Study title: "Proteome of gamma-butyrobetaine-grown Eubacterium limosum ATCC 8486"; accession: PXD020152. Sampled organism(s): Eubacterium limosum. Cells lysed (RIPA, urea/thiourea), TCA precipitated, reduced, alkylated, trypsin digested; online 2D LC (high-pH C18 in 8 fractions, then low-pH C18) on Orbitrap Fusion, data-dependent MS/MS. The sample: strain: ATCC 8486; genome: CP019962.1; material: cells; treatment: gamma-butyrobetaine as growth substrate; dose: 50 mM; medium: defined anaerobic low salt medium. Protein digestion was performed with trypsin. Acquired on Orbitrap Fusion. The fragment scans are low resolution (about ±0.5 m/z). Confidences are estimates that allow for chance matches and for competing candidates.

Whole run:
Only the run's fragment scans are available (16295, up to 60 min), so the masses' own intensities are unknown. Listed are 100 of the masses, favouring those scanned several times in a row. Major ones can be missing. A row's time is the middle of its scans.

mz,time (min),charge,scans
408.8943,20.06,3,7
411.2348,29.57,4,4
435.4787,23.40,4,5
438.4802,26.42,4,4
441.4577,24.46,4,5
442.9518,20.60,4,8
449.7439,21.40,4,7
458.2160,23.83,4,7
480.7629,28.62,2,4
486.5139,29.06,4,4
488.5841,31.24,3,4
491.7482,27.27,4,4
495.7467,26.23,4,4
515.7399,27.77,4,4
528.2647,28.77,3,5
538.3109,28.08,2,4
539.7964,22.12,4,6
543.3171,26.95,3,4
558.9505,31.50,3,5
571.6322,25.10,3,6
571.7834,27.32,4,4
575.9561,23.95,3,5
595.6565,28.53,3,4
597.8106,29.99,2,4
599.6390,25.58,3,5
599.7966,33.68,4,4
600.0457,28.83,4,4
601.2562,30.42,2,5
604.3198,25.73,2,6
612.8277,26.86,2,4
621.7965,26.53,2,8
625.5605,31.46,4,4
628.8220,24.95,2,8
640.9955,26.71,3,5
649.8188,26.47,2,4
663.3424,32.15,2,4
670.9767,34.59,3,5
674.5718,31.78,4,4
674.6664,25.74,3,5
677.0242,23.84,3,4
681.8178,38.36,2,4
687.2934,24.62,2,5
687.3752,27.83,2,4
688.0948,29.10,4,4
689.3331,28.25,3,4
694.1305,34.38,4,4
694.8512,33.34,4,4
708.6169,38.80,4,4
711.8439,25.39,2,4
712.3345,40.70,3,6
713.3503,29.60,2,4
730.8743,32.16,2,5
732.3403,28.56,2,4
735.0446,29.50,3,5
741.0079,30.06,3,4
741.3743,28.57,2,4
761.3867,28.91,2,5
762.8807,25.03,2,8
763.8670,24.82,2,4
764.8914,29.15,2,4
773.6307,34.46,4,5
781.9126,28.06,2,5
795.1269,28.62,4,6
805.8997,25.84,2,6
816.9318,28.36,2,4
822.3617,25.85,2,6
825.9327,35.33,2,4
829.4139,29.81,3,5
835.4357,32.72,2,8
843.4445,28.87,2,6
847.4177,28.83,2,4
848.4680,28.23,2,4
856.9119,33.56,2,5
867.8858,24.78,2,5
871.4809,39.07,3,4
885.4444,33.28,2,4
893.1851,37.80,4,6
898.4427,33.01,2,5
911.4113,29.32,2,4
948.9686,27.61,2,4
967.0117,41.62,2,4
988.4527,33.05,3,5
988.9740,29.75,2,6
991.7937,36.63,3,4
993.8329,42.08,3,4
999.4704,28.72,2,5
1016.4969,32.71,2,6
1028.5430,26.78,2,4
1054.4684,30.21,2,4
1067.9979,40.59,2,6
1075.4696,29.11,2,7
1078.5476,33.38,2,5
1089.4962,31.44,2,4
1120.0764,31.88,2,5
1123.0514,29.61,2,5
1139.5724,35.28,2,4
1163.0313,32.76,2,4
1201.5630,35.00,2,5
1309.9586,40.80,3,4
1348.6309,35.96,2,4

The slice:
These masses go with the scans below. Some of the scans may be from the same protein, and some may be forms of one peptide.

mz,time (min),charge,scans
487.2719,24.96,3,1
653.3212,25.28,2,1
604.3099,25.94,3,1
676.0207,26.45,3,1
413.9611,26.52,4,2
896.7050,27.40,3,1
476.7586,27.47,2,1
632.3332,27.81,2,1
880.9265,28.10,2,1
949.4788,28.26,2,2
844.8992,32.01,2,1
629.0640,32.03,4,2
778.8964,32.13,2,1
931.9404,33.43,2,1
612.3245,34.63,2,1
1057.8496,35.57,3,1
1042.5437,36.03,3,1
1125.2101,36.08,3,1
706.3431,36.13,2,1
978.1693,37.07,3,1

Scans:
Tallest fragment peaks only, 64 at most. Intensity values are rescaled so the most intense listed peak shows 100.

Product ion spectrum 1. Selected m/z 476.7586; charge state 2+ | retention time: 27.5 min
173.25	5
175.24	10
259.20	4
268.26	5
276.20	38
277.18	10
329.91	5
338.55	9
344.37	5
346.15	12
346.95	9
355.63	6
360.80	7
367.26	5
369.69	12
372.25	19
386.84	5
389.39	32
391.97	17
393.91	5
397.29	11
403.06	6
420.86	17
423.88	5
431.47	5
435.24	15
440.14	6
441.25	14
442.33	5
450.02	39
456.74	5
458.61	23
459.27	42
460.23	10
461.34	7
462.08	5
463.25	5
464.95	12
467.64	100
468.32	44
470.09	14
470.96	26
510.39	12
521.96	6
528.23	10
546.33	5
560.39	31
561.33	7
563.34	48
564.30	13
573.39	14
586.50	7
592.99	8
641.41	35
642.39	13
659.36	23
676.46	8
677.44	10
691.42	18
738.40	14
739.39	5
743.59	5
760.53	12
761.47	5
Peak assignments: 175.24: y1, 276.20: y2, 389.39: y3, 563.34: y5, 676.46: y6, 677.44: b6, 760.53: b7-H2O, 372.25: b3-H2O or y3-NH3, 459.27: b4-H2O or y4-NH3, 659.36: b6-H2O or y6-NH3, 467.64: precursor-H2O++, 761.47: b7-H2O isotope
ID: EFLSSITR
Confidence: confident, 98%

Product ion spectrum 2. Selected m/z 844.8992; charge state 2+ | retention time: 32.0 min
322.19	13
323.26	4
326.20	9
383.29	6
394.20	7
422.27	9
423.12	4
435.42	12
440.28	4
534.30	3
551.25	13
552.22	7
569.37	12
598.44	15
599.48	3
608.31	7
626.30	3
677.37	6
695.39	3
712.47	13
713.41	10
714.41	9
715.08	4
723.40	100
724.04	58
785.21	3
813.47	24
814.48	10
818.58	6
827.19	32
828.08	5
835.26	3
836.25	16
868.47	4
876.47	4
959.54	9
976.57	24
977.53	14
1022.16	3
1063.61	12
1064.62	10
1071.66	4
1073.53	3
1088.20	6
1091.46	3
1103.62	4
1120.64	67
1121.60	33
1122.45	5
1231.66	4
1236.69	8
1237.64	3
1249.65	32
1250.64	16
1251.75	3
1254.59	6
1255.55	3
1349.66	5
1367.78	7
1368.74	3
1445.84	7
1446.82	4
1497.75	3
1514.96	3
Peak assignments: 322.19: y2, 435.42: y3, 598.44: y4, 712.47: y5, 813.47: y6, 976.57: y7, 1063.61: y8, 1120.64: y9, 1249.65: y10, 1445.84: y12, 723.40: y12++, 440.28: b4, 569.37: b5, 626.30: b6, 713.41: b7, 876.47: b8, 977.53: b9, 1091.46: b10, 1254.59: b11, 1367.78: b12, 1103.62: y9-NH3, 1231.66: y10-H2O, 422.27: b4-H2O, 551.25: b5-H2O, 608.31: b6-H2O, 1073.53: b10-H2O, 1236.69: b11-H2O, 1349.66: b12-H2O, 1497.75: b13-NH3, 959.54: b9-H2O or y7-NH3, 836.25: precursor-H2O++, 599.48: y4 isotope, 814.48: y6 isotope, 1064.62: y8 isotope, 1121.60: y9 isotope, 1250.64: y10 isotope, 1255.55: b11 isotope, 1368.74: b12 isotope, 1446.82: y12 isotope
ID: ENPVEGSYTNYLFR
Confidence: confident, 99%

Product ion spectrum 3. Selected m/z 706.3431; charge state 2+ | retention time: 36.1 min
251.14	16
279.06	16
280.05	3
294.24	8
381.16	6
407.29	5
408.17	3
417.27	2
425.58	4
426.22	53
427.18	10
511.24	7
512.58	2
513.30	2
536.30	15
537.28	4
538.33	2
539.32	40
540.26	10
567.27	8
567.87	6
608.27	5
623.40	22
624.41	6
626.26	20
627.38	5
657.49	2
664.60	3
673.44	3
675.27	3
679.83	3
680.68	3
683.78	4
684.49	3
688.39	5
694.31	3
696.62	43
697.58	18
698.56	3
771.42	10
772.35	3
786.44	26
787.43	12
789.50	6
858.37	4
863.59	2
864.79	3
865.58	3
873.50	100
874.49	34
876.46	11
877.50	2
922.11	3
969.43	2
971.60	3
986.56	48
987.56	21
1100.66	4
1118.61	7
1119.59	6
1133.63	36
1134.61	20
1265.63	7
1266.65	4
Peak assignments: 294.24: y2, 407.29: y3, 536.30: y4, 623.40: y5, 786.44: y6, 873.50: y7, 986.56: y8, 1133.63: y9, 567.27: y9++, 279.06: b2, 426.22: b3, 539.32: b4, 626.26: b5, 789.50: b6, 876.46: b7, 1118.61: b9, 1265.63: b10, 608.27: b5-H2O, 771.42: b6-H2O, 858.37: b7-H2O, 1100.66: b9-H2O, 251.14: a2, 511.24: a4, 427.18: b3 isotope, 537.28: y4 isotope, 540.26: b4 isotope, 624.41: y5 isotope, 627.38: b5 isotope, 772.35: b6-H2O isotope, 787.43: y6 isotope, 874.49: y7 isotope, 877.50: b7 isotope, 987.56: y8 isotope, 1119.59: b9 isotope, 1134.61: y9 isotope, 1266.65: b10 isotope
ID: DYFISYSEIFK
Confidence: confident, 99%

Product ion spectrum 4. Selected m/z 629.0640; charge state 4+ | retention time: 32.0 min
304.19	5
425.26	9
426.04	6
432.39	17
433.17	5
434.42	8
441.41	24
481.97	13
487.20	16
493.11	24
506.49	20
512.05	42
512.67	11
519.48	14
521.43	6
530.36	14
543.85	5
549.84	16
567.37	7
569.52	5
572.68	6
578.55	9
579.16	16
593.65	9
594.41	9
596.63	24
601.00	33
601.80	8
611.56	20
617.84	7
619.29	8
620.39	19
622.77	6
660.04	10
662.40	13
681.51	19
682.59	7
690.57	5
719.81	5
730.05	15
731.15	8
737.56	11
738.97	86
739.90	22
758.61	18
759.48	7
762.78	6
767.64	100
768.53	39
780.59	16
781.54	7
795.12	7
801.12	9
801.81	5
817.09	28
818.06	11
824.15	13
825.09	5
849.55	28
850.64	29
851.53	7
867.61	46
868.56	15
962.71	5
Peak assignments: 304.19: y2, 530.36: y4, 441.41: y7++, 567.37: y9++, 690.57: y11++, 738.97: y12++, 767.64: y13++, 512.05: y13+++, 824.15: y14++, 801.12: y21+++, 681.51: b6, 780.59: b7, 817.09: b15++, 662.40: b18+++, 849.55: b8-H2O, 962.71: b9-H2O, 867.61: b8 or y15++, 682.59: b6 isotope, 781.54: b7 isotope
ID: LPELDIVSIGPDMHDIHTPEER
Confidence: confident, 99%

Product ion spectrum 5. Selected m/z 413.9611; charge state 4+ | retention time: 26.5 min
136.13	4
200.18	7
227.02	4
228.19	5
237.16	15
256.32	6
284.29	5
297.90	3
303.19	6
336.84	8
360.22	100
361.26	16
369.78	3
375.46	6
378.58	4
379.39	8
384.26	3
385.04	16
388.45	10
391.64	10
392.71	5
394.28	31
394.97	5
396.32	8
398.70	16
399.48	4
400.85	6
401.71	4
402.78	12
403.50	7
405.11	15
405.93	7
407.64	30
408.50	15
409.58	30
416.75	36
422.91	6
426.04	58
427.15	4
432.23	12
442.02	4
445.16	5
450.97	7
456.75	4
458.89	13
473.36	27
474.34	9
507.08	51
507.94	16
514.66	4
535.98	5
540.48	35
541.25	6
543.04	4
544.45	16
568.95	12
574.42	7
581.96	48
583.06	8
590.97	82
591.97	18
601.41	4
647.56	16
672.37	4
Peak assignments: 303.19: y2, 360.22: y3, 473.36: y4, 237.16: y4++, 574.42: y5, 601.41: y10++, 458.89: b8++, 540.48: b9++, 590.97: b10++, 394.28: b10+++, 647.56: b11++, 432.23: b11+++, 581.96: b10-H2O++, 409.58: precursor-H2O++++, 136.13: imm Y, 361.26: y3 isotope, 474.34: y4 isotope
ID: GKHEGLMYYTLGQR
Confidence: confident, 99%

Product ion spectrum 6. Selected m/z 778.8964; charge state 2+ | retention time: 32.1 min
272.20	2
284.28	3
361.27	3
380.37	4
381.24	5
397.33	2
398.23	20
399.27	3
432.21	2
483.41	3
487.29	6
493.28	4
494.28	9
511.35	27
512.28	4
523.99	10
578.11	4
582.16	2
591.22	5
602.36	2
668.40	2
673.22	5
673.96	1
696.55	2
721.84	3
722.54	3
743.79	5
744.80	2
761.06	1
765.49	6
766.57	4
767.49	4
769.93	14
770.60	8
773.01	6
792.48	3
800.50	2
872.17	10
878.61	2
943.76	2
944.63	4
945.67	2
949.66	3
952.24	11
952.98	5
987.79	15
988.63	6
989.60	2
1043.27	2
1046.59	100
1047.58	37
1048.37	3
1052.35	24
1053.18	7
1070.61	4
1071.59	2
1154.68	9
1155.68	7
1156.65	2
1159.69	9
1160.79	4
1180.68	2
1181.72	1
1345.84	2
Peak assignments: 487.29: y4, 602.36: y5, 765.49: y6, 878.61: y7, 949.66: y8, 1046.59: y9, 523.99: y9++, 1159.69: y10, 721.84: y12++, 398.23: b3, 511.35: b4, 792.48: b7, 1070.61: b9, 380.37: b3-H2O, 381.24: b3-NH3, 493.28: b4-H2O, 494.28: b4-NH3, 591.22: b5-NH3, 483.41: a4, 769.93: precursor-H2O++, 399.27: b3 isotope, 512.28: b4 isotope, 1047.58: y9 isotope, 1071.59: b9 isotope, 1160.79: y10 isotope
ID: NPWIPAIYDSPQR
Confidence: confident, 99%

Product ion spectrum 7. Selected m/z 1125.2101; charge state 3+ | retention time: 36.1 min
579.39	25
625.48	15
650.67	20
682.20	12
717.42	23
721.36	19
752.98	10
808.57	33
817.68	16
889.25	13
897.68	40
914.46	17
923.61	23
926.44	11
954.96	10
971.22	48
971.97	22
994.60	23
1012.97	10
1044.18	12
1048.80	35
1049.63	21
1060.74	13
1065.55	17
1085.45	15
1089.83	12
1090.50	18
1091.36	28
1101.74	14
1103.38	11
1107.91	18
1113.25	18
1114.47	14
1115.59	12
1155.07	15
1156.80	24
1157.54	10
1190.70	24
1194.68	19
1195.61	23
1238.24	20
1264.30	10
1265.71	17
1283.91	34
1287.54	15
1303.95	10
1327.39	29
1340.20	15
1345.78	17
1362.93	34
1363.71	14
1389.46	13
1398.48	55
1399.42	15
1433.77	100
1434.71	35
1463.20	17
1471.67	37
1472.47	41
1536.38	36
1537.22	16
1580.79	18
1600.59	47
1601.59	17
Peak assignments: 579.39: y4, 721.36: y6, 808.57: y7, 923.61: y8, 1065.55: y10, 1194.68: y11, 1265.71: y12, 1433.77: y14, 1580.79: y15, 625.48: b12++, 682.20: b13++, 817.68: b16++, 897.68: b17++, 971.22: b18++, 1155.07: b22++, 1283.91: b25++, 1327.39: b26++, 1398.48: b28++, 1471.67: b29++, 1536.38: b30++, 1600.59: b31++, 1389.46: b28-H2O++, 994.60: y9 or b9, 1190.70: y23++ or b23++, 1362.93: b27++ or b13, 1434.71: y14 isotope
ID: QARPEDLPSIAALEAAC(cam)FPAAEAADSAAFEQR
Confidence: confident, 99%

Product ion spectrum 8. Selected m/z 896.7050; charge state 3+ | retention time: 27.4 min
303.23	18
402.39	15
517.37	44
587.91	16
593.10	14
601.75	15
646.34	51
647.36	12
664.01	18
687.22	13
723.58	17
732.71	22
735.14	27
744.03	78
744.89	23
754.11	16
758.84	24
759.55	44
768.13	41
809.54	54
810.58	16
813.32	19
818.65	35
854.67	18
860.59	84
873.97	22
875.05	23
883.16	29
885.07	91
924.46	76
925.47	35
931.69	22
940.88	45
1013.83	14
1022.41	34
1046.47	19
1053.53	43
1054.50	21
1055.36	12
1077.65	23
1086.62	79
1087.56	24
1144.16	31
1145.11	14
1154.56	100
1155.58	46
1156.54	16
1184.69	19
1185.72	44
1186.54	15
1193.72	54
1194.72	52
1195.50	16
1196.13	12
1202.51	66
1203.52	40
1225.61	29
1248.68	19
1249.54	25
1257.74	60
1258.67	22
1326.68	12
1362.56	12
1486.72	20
Peak assignments: 303.23: y2, 402.39: y3, 517.37: y4, 646.34: y5, 924.46: y7, 1053.53: y8, 1154.56: y9, 1225.61: y10, 1326.68: y11, 664.01: y11++, 1486.72: y12, 744.03: y12++, 687.22: b5, 1046.47: b8, 1202.51: b10, 601.75: b10++, 1362.56: b11, 732.71: b12++, 768.13: b13++, 818.65: b14++, 883.16: b15++, 1086.62: b18++, 1144.16: b19++, 1193.72: b20++, 1257.74: b21++, 723.58: b12-H2O++, 758.84: b13-H2O++, 873.97: b15-H2O++, 1077.65: b18-H2O++, 1184.69: b20-H2O++, 1248.68: b21-H2O++, 809.54: y6 or b14-H2O++, 647.36: y5 isotope, 925.47: y7 isotope, 1054.50: y8 isotope, 1155.58: y9 isotope, 1203.52: b10 isotope
ID: NWEEKDEDGVC(cam)TATEDYEDVQR
Confidence: confident, 99%

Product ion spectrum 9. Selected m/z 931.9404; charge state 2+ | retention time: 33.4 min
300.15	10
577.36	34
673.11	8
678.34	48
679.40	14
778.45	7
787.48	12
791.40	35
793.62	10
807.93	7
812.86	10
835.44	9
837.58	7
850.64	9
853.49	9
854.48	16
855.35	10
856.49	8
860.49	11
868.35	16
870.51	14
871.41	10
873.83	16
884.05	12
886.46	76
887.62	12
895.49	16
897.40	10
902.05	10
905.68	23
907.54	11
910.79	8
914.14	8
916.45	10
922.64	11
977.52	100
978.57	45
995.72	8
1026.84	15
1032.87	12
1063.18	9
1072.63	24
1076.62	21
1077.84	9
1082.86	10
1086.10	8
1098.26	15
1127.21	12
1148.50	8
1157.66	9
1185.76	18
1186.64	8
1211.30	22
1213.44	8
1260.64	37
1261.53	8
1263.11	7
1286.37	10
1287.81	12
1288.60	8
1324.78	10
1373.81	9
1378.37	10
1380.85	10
Peak assignments: 577.36: y5, 678.34: y6, 791.40: y7, 977.52: y8, 1076.62: y9, 787.48: b7, 886.46: b8, 1072.63: b9, 1185.76: b10, 1373.81: b12, 1157.66: a10, 679.40: y6 isotope, 887.62: b8 isotope, 978.57: y8 isotope, 1186.64: b10 isotope
ID: DVDSQELVWITSEGER
Confidence: probable, 90%

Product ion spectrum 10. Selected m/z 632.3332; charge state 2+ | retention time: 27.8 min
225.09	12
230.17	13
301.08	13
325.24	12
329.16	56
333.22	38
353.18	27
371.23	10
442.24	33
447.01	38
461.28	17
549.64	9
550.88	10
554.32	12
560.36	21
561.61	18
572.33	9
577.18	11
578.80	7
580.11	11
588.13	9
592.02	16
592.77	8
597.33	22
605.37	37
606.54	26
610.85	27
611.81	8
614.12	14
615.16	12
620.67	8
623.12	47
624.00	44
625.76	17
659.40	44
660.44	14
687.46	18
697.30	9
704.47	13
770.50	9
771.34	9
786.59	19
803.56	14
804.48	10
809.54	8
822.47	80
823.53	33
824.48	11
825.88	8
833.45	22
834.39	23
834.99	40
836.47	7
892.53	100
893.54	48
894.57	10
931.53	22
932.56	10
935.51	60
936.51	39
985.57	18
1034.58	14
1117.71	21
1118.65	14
Peak assignments: 333.22: y3, 461.28: y4, 560.36: y5, 659.40: y6, 822.47: y7, 935.51: y8, 1034.58: y9, 230.17: b2, 329.16: b3, 442.24: b4, 605.37: b5, 704.47: b6, 803.56: b7, 931.53: b8, 1117.71: b10, 687.46: b6-NH3, 623.12: precursor-H2O++, 660.44: y6 isotope, 823.53: y7 isotope, 932.56: b8 isotope, 936.51: y8 isotope, 1118.65: b10 isotope
ID: DNVLYVVQGEK
Confidence: confident, 99%

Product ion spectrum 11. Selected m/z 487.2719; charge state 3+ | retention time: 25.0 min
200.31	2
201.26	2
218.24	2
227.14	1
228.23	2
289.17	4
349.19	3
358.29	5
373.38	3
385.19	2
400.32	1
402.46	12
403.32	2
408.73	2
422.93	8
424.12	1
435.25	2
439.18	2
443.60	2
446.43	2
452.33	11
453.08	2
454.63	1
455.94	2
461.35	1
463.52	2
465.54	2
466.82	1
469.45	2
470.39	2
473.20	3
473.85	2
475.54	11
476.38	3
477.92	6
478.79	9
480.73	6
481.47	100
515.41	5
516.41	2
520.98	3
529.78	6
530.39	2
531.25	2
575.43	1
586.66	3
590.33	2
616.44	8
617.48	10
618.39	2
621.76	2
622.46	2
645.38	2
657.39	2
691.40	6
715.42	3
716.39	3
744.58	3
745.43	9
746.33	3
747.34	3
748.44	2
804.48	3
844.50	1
Peak assignments: 289.17: y3, 402.46: y4, 515.41: y5, 616.44: y6, 745.43: y7, 373.38: y7++, 408.73: y8++, 452.33: y9++, 715.42: b7, 358.29: b7++, 422.93: b8++, 473.20: b9++, 529.78: b10++, 481.47: precursor-H2O+++, 403.32: y4 isotope, 516.41: y5 isotope, 746.33: y7 isotope
ID: KIGEESAETIIAAK
Confidence: confident, 99%

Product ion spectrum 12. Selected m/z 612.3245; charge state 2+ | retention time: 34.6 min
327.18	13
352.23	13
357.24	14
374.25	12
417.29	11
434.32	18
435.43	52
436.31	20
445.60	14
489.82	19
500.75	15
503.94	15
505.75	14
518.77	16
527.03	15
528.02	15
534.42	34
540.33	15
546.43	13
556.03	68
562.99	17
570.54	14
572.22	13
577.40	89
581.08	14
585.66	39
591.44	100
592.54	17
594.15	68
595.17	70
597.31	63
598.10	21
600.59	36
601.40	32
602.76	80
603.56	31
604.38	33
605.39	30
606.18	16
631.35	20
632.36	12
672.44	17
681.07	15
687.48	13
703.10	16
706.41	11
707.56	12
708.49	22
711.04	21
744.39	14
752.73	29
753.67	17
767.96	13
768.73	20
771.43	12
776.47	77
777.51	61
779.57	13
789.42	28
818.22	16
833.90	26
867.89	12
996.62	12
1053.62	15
Peak assignments: 435.43: y3, 534.42: y4, 996.62: y8, 1053.62: y9, 556.03: y10++, 789.42: b8, 417.29: y3-H2O, 672.44: b7-H2O, 771.43: b8-H2O, 436.31: y3 isotope
ID: IGGDEFAVFLR
Confidence: confident, 99%

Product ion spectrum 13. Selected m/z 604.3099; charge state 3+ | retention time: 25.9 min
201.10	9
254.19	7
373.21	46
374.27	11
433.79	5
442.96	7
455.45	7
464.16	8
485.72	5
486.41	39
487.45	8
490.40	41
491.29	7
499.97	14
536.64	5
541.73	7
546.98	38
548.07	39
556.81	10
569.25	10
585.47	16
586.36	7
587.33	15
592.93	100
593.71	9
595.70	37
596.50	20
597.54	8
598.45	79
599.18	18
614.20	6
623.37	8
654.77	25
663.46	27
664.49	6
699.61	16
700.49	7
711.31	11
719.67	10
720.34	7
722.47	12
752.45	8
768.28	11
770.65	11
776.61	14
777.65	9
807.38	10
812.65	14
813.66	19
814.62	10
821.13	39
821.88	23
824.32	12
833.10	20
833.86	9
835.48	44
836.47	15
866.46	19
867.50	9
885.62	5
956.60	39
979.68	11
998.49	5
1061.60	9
Peak assignments: 373.21: y3, 486.41: y4, 585.47: y5, 699.61: y6, 813.66: y7, 442.96: y8++, 770.65: y13++, 821.13: y14++, 569.25: b5, 464.16: b8++, 998.49: b9, 499.97: b9++, 556.81: b10++, 614.20: b11++, 663.46: b12++, 776.61: b14++, 833.10: b15++, 254.19: b3-H2O, 548.07: y14+++ or b10-H2O++, 598.45: precursor-H2O+++, 374.27: y3 isotope, 487.45: y4 isotope, 586.36: y5 isotope, 700.49: y6 isotope, 814.62: y7 isotope
ID: GLTC(cam)HQDDANNVIIIK
Confidence: confident, 99%

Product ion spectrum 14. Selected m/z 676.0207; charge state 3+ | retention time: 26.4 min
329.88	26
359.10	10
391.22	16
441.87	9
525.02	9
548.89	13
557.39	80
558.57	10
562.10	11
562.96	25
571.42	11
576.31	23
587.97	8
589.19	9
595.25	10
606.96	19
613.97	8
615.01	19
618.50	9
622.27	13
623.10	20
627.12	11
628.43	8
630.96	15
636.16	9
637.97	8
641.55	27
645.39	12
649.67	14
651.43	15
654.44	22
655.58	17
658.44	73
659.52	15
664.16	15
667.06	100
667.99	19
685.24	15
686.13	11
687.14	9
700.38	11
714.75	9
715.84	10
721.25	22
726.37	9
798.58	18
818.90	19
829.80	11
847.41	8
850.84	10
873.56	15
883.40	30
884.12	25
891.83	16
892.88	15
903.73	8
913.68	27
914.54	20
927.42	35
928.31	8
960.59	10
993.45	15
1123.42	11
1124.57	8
Peak assignments: 391.22: y3, 658.44: y6, 329.88: y6++, 557.39: y10++, 615.01: y11++, 721.25: y13++, 798.58: b8, 913.68: b9, 562.96: b11++, 685.24: b13++ or b7, 659.52: y6 isotope, 914.54: b9 isotope
ID: KATATIVIDPNDEPAVTDR
Confidence: probable, 90%

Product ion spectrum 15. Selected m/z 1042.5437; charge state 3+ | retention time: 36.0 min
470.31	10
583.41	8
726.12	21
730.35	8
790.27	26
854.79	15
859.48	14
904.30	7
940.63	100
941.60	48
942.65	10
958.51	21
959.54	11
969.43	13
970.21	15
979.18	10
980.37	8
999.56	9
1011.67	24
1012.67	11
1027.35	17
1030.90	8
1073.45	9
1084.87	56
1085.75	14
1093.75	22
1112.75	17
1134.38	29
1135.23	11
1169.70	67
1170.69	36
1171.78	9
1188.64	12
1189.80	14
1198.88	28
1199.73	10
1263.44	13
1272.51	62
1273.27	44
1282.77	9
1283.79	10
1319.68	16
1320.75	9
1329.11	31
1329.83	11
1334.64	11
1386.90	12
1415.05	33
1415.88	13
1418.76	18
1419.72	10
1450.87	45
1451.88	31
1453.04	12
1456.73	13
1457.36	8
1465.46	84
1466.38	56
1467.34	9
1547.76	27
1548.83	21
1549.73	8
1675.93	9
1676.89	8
Peak assignments: none made
ID: no confident match

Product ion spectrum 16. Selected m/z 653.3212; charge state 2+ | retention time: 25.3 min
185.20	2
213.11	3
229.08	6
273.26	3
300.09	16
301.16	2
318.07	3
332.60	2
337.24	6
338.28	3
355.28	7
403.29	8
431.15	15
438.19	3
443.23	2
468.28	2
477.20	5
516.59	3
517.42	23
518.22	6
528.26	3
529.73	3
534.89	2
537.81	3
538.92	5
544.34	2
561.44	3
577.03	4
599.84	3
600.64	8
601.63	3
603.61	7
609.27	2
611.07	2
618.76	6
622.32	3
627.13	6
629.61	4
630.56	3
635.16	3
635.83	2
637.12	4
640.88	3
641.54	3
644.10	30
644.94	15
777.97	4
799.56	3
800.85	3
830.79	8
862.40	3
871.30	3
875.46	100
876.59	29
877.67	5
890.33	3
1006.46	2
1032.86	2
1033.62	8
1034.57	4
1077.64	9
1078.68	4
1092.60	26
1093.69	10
Peak assignments: 477.20: y5, 875.46: y9, 438.19: y9++, 1006.46: y10, 1077.64: y11, 229.08: b2, 300.09: b3, 431.15: b4, 528.26: b5, 644.10: precursor-H2O++, 876.59: y9 isotope, 1078.68: y11 isotope
ID: IDAMPSTLSGGEK
Confidence: probable, 90%

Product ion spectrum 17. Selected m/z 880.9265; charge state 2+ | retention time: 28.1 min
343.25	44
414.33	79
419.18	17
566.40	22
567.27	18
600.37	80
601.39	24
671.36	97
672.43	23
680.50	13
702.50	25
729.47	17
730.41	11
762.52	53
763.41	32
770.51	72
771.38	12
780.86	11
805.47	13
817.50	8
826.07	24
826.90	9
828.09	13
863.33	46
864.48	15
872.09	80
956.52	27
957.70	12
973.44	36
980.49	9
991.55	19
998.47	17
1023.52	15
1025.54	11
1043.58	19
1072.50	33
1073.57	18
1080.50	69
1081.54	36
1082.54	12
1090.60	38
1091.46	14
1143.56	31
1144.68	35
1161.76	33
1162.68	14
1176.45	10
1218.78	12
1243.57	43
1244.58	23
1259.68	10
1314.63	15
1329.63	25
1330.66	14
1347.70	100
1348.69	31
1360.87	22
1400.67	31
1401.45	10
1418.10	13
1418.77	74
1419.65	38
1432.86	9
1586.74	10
Peak assignments: 343.25: y3, 414.33: y4, 600.37: y6, 671.36: y7, 770.51: y8, 956.52: y9, 1043.58: y10, 1144.68: y11, 1259.68: y12, 1360.87: y13, 780.86: y15++, 805.47: b8, 991.55: b9, 1090.60: b10, 1161.76: b11, 1218.78: b12, 1347.70: b13, 1418.77: b14, 1586.74: b16, 1329.63: b13-H2O, 872.09: precursor-H2O++, 601.39: y6 isotope, 672.43: y7 isotope, 771.38: y8 isotope, 957.70: y9 isotope, 1091.46: b10 isotope, 1162.68: b11 isotope, 1330.66: b13-H2O isotope, 1348.69: b13 isotope, 1419.65: b14 isotope
ID: SLEATDTSWVAGEAPAR
Confidence: confident, 99%

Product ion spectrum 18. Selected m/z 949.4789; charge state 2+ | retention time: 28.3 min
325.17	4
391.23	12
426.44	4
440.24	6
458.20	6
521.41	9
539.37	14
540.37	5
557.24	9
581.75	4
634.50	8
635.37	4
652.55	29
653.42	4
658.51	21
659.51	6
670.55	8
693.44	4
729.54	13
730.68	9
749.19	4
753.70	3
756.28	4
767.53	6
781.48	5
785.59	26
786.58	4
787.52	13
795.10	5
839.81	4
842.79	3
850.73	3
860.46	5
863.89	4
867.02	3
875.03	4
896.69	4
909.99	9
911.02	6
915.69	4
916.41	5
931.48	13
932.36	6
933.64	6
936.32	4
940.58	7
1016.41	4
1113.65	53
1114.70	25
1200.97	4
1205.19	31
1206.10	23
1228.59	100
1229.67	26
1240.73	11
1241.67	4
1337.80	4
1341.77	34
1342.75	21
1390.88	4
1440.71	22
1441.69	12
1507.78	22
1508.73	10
Relative to scan 14, this peptide measures about 128.10 Da lighter. Shared peaks include that scan's y3 and y6. Moved by the same mass: scan 14's b8 to 670.55 (b7 here), b9 to 785.59 (b8 here).
Peak assignments: 391.23: y3, 658.51: y6, 787.52: y7, 1113.65: y10, 1228.59: y11, 1341.77: y12, 1440.71: y13, 670.55: b7, 785.59: b8, 1240.73: b12, 1337.80: b13, 1507.78: b15, 440.24: b5-H2O, 539.37: b6-H2O, 652.55: b7-H2O, 767.53: b8-H2O, 1390.88: b14-H2O, 940.58: precursor-H2O++, 540.37: b6-H2O isotope, 653.42: b7-H2O isotope, 659.51: y6 isotope, 786.58: b8 isotope, 1114.70: y10 isotope, 1229.67: y11 isotope, 1241.67: b12 isotope, 1342.75: y12 isotope, 1441.69: y13 isotope, 1508.73: b15 isotope
ID: ATATIVIDPNDEPAVTDR
Confidence: confident, 99%

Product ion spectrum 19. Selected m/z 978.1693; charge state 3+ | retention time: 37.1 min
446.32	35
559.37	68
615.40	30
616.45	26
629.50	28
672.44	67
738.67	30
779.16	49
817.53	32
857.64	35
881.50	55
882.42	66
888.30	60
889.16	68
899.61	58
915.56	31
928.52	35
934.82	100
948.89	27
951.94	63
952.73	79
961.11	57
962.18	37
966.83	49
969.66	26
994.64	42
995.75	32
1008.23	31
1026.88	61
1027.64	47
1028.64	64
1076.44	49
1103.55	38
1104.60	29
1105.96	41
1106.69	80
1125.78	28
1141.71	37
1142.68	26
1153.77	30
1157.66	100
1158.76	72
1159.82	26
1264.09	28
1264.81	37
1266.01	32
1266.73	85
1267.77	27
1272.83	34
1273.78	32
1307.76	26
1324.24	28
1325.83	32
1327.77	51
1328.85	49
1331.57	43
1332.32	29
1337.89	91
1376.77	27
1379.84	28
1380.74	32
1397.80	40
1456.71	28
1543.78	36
Peak assignments: 817.53: y7, 1103.55: y11, 1376.77: y13, 738.67: y14++, 888.30: y17++, 1026.88: y19++, 1076.44: y20++, 1125.78: y21++, 1331.57: y25++, 881.50: b9, 994.64: b10, 1157.66: b11, 779.16: b15++, 915.56: b17++, 1008.23: b20++, 1264.09: b25-H2O++ or b25-NH3++, 1272.83: b25++ or b12, 995.75: b10 isotope, 1104.60: y11 isotope, 1158.76: b11 isotope
ID: AVTPGQEVVLYDGQVC(cam)LGGATIDSIEKI
Confidence: probable, 90%

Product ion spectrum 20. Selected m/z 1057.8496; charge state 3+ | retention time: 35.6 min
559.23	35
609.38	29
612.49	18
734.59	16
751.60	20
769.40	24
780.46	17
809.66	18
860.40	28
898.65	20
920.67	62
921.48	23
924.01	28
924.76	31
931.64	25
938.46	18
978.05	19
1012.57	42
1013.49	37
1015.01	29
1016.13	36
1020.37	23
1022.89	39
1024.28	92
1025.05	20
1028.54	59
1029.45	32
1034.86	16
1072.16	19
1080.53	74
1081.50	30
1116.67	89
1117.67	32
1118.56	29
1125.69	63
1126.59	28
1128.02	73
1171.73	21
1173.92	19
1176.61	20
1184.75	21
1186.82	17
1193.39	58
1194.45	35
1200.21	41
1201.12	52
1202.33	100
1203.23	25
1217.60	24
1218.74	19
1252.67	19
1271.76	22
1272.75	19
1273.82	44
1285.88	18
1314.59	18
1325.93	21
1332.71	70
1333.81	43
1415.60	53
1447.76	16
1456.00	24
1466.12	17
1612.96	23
Peak assignments: 1116.67: y10, 1217.60: y11, 609.38: y11++, 1332.71: y12, 780.46: y14++, 924.01: y17++, 1024.28: y19++, 1080.53: y20++, 1173.92: y21++, 1202.33: y22++, 1415.60: y26++, 769.40: b7, 1012.57: b9, 1125.69: b10, 1612.96: b15, 978.05: b18++, 1028.54: b19++, 1456.00: b27++, 920.67: b17++ or y8, 1117.67: y10 isotope, 1126.59: b10 isotope, 1218.74: y11 isotope, 1333.81: y12 isotope
ID: EVNPETVGWLSIEGTNIDTPVVQTTDNDK
Confidence: probable, 90%

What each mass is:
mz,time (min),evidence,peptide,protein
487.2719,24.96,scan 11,KIGEESAETIIAAK,hisI
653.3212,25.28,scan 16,IDAMPSTLSGGEK,Amino acid ABC transporter ATP-binding protein (A0AAC9QRH9)
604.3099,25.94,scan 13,GLTC(cam)HQDDANNVIIIK,Cytosol non-specific dipeptidase (A0AAC9QVV1)
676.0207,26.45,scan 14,KATATIVIDPNDEPAVTDR,Cytosol non-specific dipeptidase (A0AAC9QVV1)
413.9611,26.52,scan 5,GKHEGLMYYTLGQR,mnmA
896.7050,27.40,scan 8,NWEEKDEDGVC(cam)TATEDYEDVQR,mnmA
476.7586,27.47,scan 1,EFLSSITR,Amino acid ABC transporter ATP-binding protein (A0AAC9QRH9)
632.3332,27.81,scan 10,DNVLYVVQGEK,mnmA
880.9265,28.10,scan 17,SLEATDTSWVAGEAPAR,mnmA
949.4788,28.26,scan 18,ATATIVIDPNDEPAVTDR,Cytosol non-specific dipeptidase (A0AAC9QVV1)
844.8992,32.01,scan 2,ENPVEGSYTNYLFR,hisI
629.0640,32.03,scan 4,LPELDIVSIGPDMHDIHTPEER,Cytosol non-specific dipeptidase (A0AAC9QVV1)
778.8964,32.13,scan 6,NPWIPAIYDSPQR,Putative restriction endonuclease domain-containing protein (A0AAC9QTM2)
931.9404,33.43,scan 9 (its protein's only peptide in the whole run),DVDSQELVWITSEGER,DUF1887 family CARF protein (A0ABT5UL93) (rests on one peptide)
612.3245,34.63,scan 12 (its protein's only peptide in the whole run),IGGDEFAVFLR,Sensor domain-containing diguanylate cyclase (A0AAC9QSZ3) (rests on one peptide)
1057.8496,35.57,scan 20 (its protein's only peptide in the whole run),EVNPETVGWLSIEGTNIDTPVVQTTDNDK,Class B sortase (A0AAC9W440) (rests on one peptide)
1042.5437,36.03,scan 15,unassigned,-
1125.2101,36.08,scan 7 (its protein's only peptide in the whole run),QARPEDLPSIAALEAAC(cam)FPAAEAADSAAFEQR,GNAT family N-acetyltransferase (A0ABT5ULR0) (rests on one peptide)
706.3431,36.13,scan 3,DYFISYSEIFK,Putative restriction endonuclease domain-containing protein (A0AAC9QTM2)
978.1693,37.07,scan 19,AVTPGQEVVLYDGQVC(cam)LGGATIDSIEKI,mnmA

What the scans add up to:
- Scans 1 and 16: 2 peptides of Amino acid ABC transporter ATP-binding protein (B2M23_01910, A0AAC9QRH9). These scans cover residues 138-150 and 242-249 of its 250 residues.
- Scans 2 and 11: 2 peptides of Histidine biosynthesis bifunctional protein HisIE (hisI, A0AAC9QSN9). These scans cover residues 131-144 and 153-166 of its 207 residues.
- Scans 3 and 6: 2 peptides of Putative restriction endonuclease domain-containing protein (B2M23_07940, A0AAC9QTM2). These scans cover residues 143-155 and 163-173 of its 179 residues.
- Scans 4, 13, 14 and 18: 4 peptides of Cytosol non-specific dipeptidase (B2M23_13870, A0AAC9QVV1). These scans cover residues 45-60, 261-279 and 442-463 of its 484 residues.
- Scans 5, 8, 10, 17 and 19: 5 peptides of tRNA-specific 2-thiouridylase MnmA (mnmA, A0AAC9QVR7). These scans cover residues 34-55, 225-238, 261-271, 279-295 and 332-359 of its 359 residues.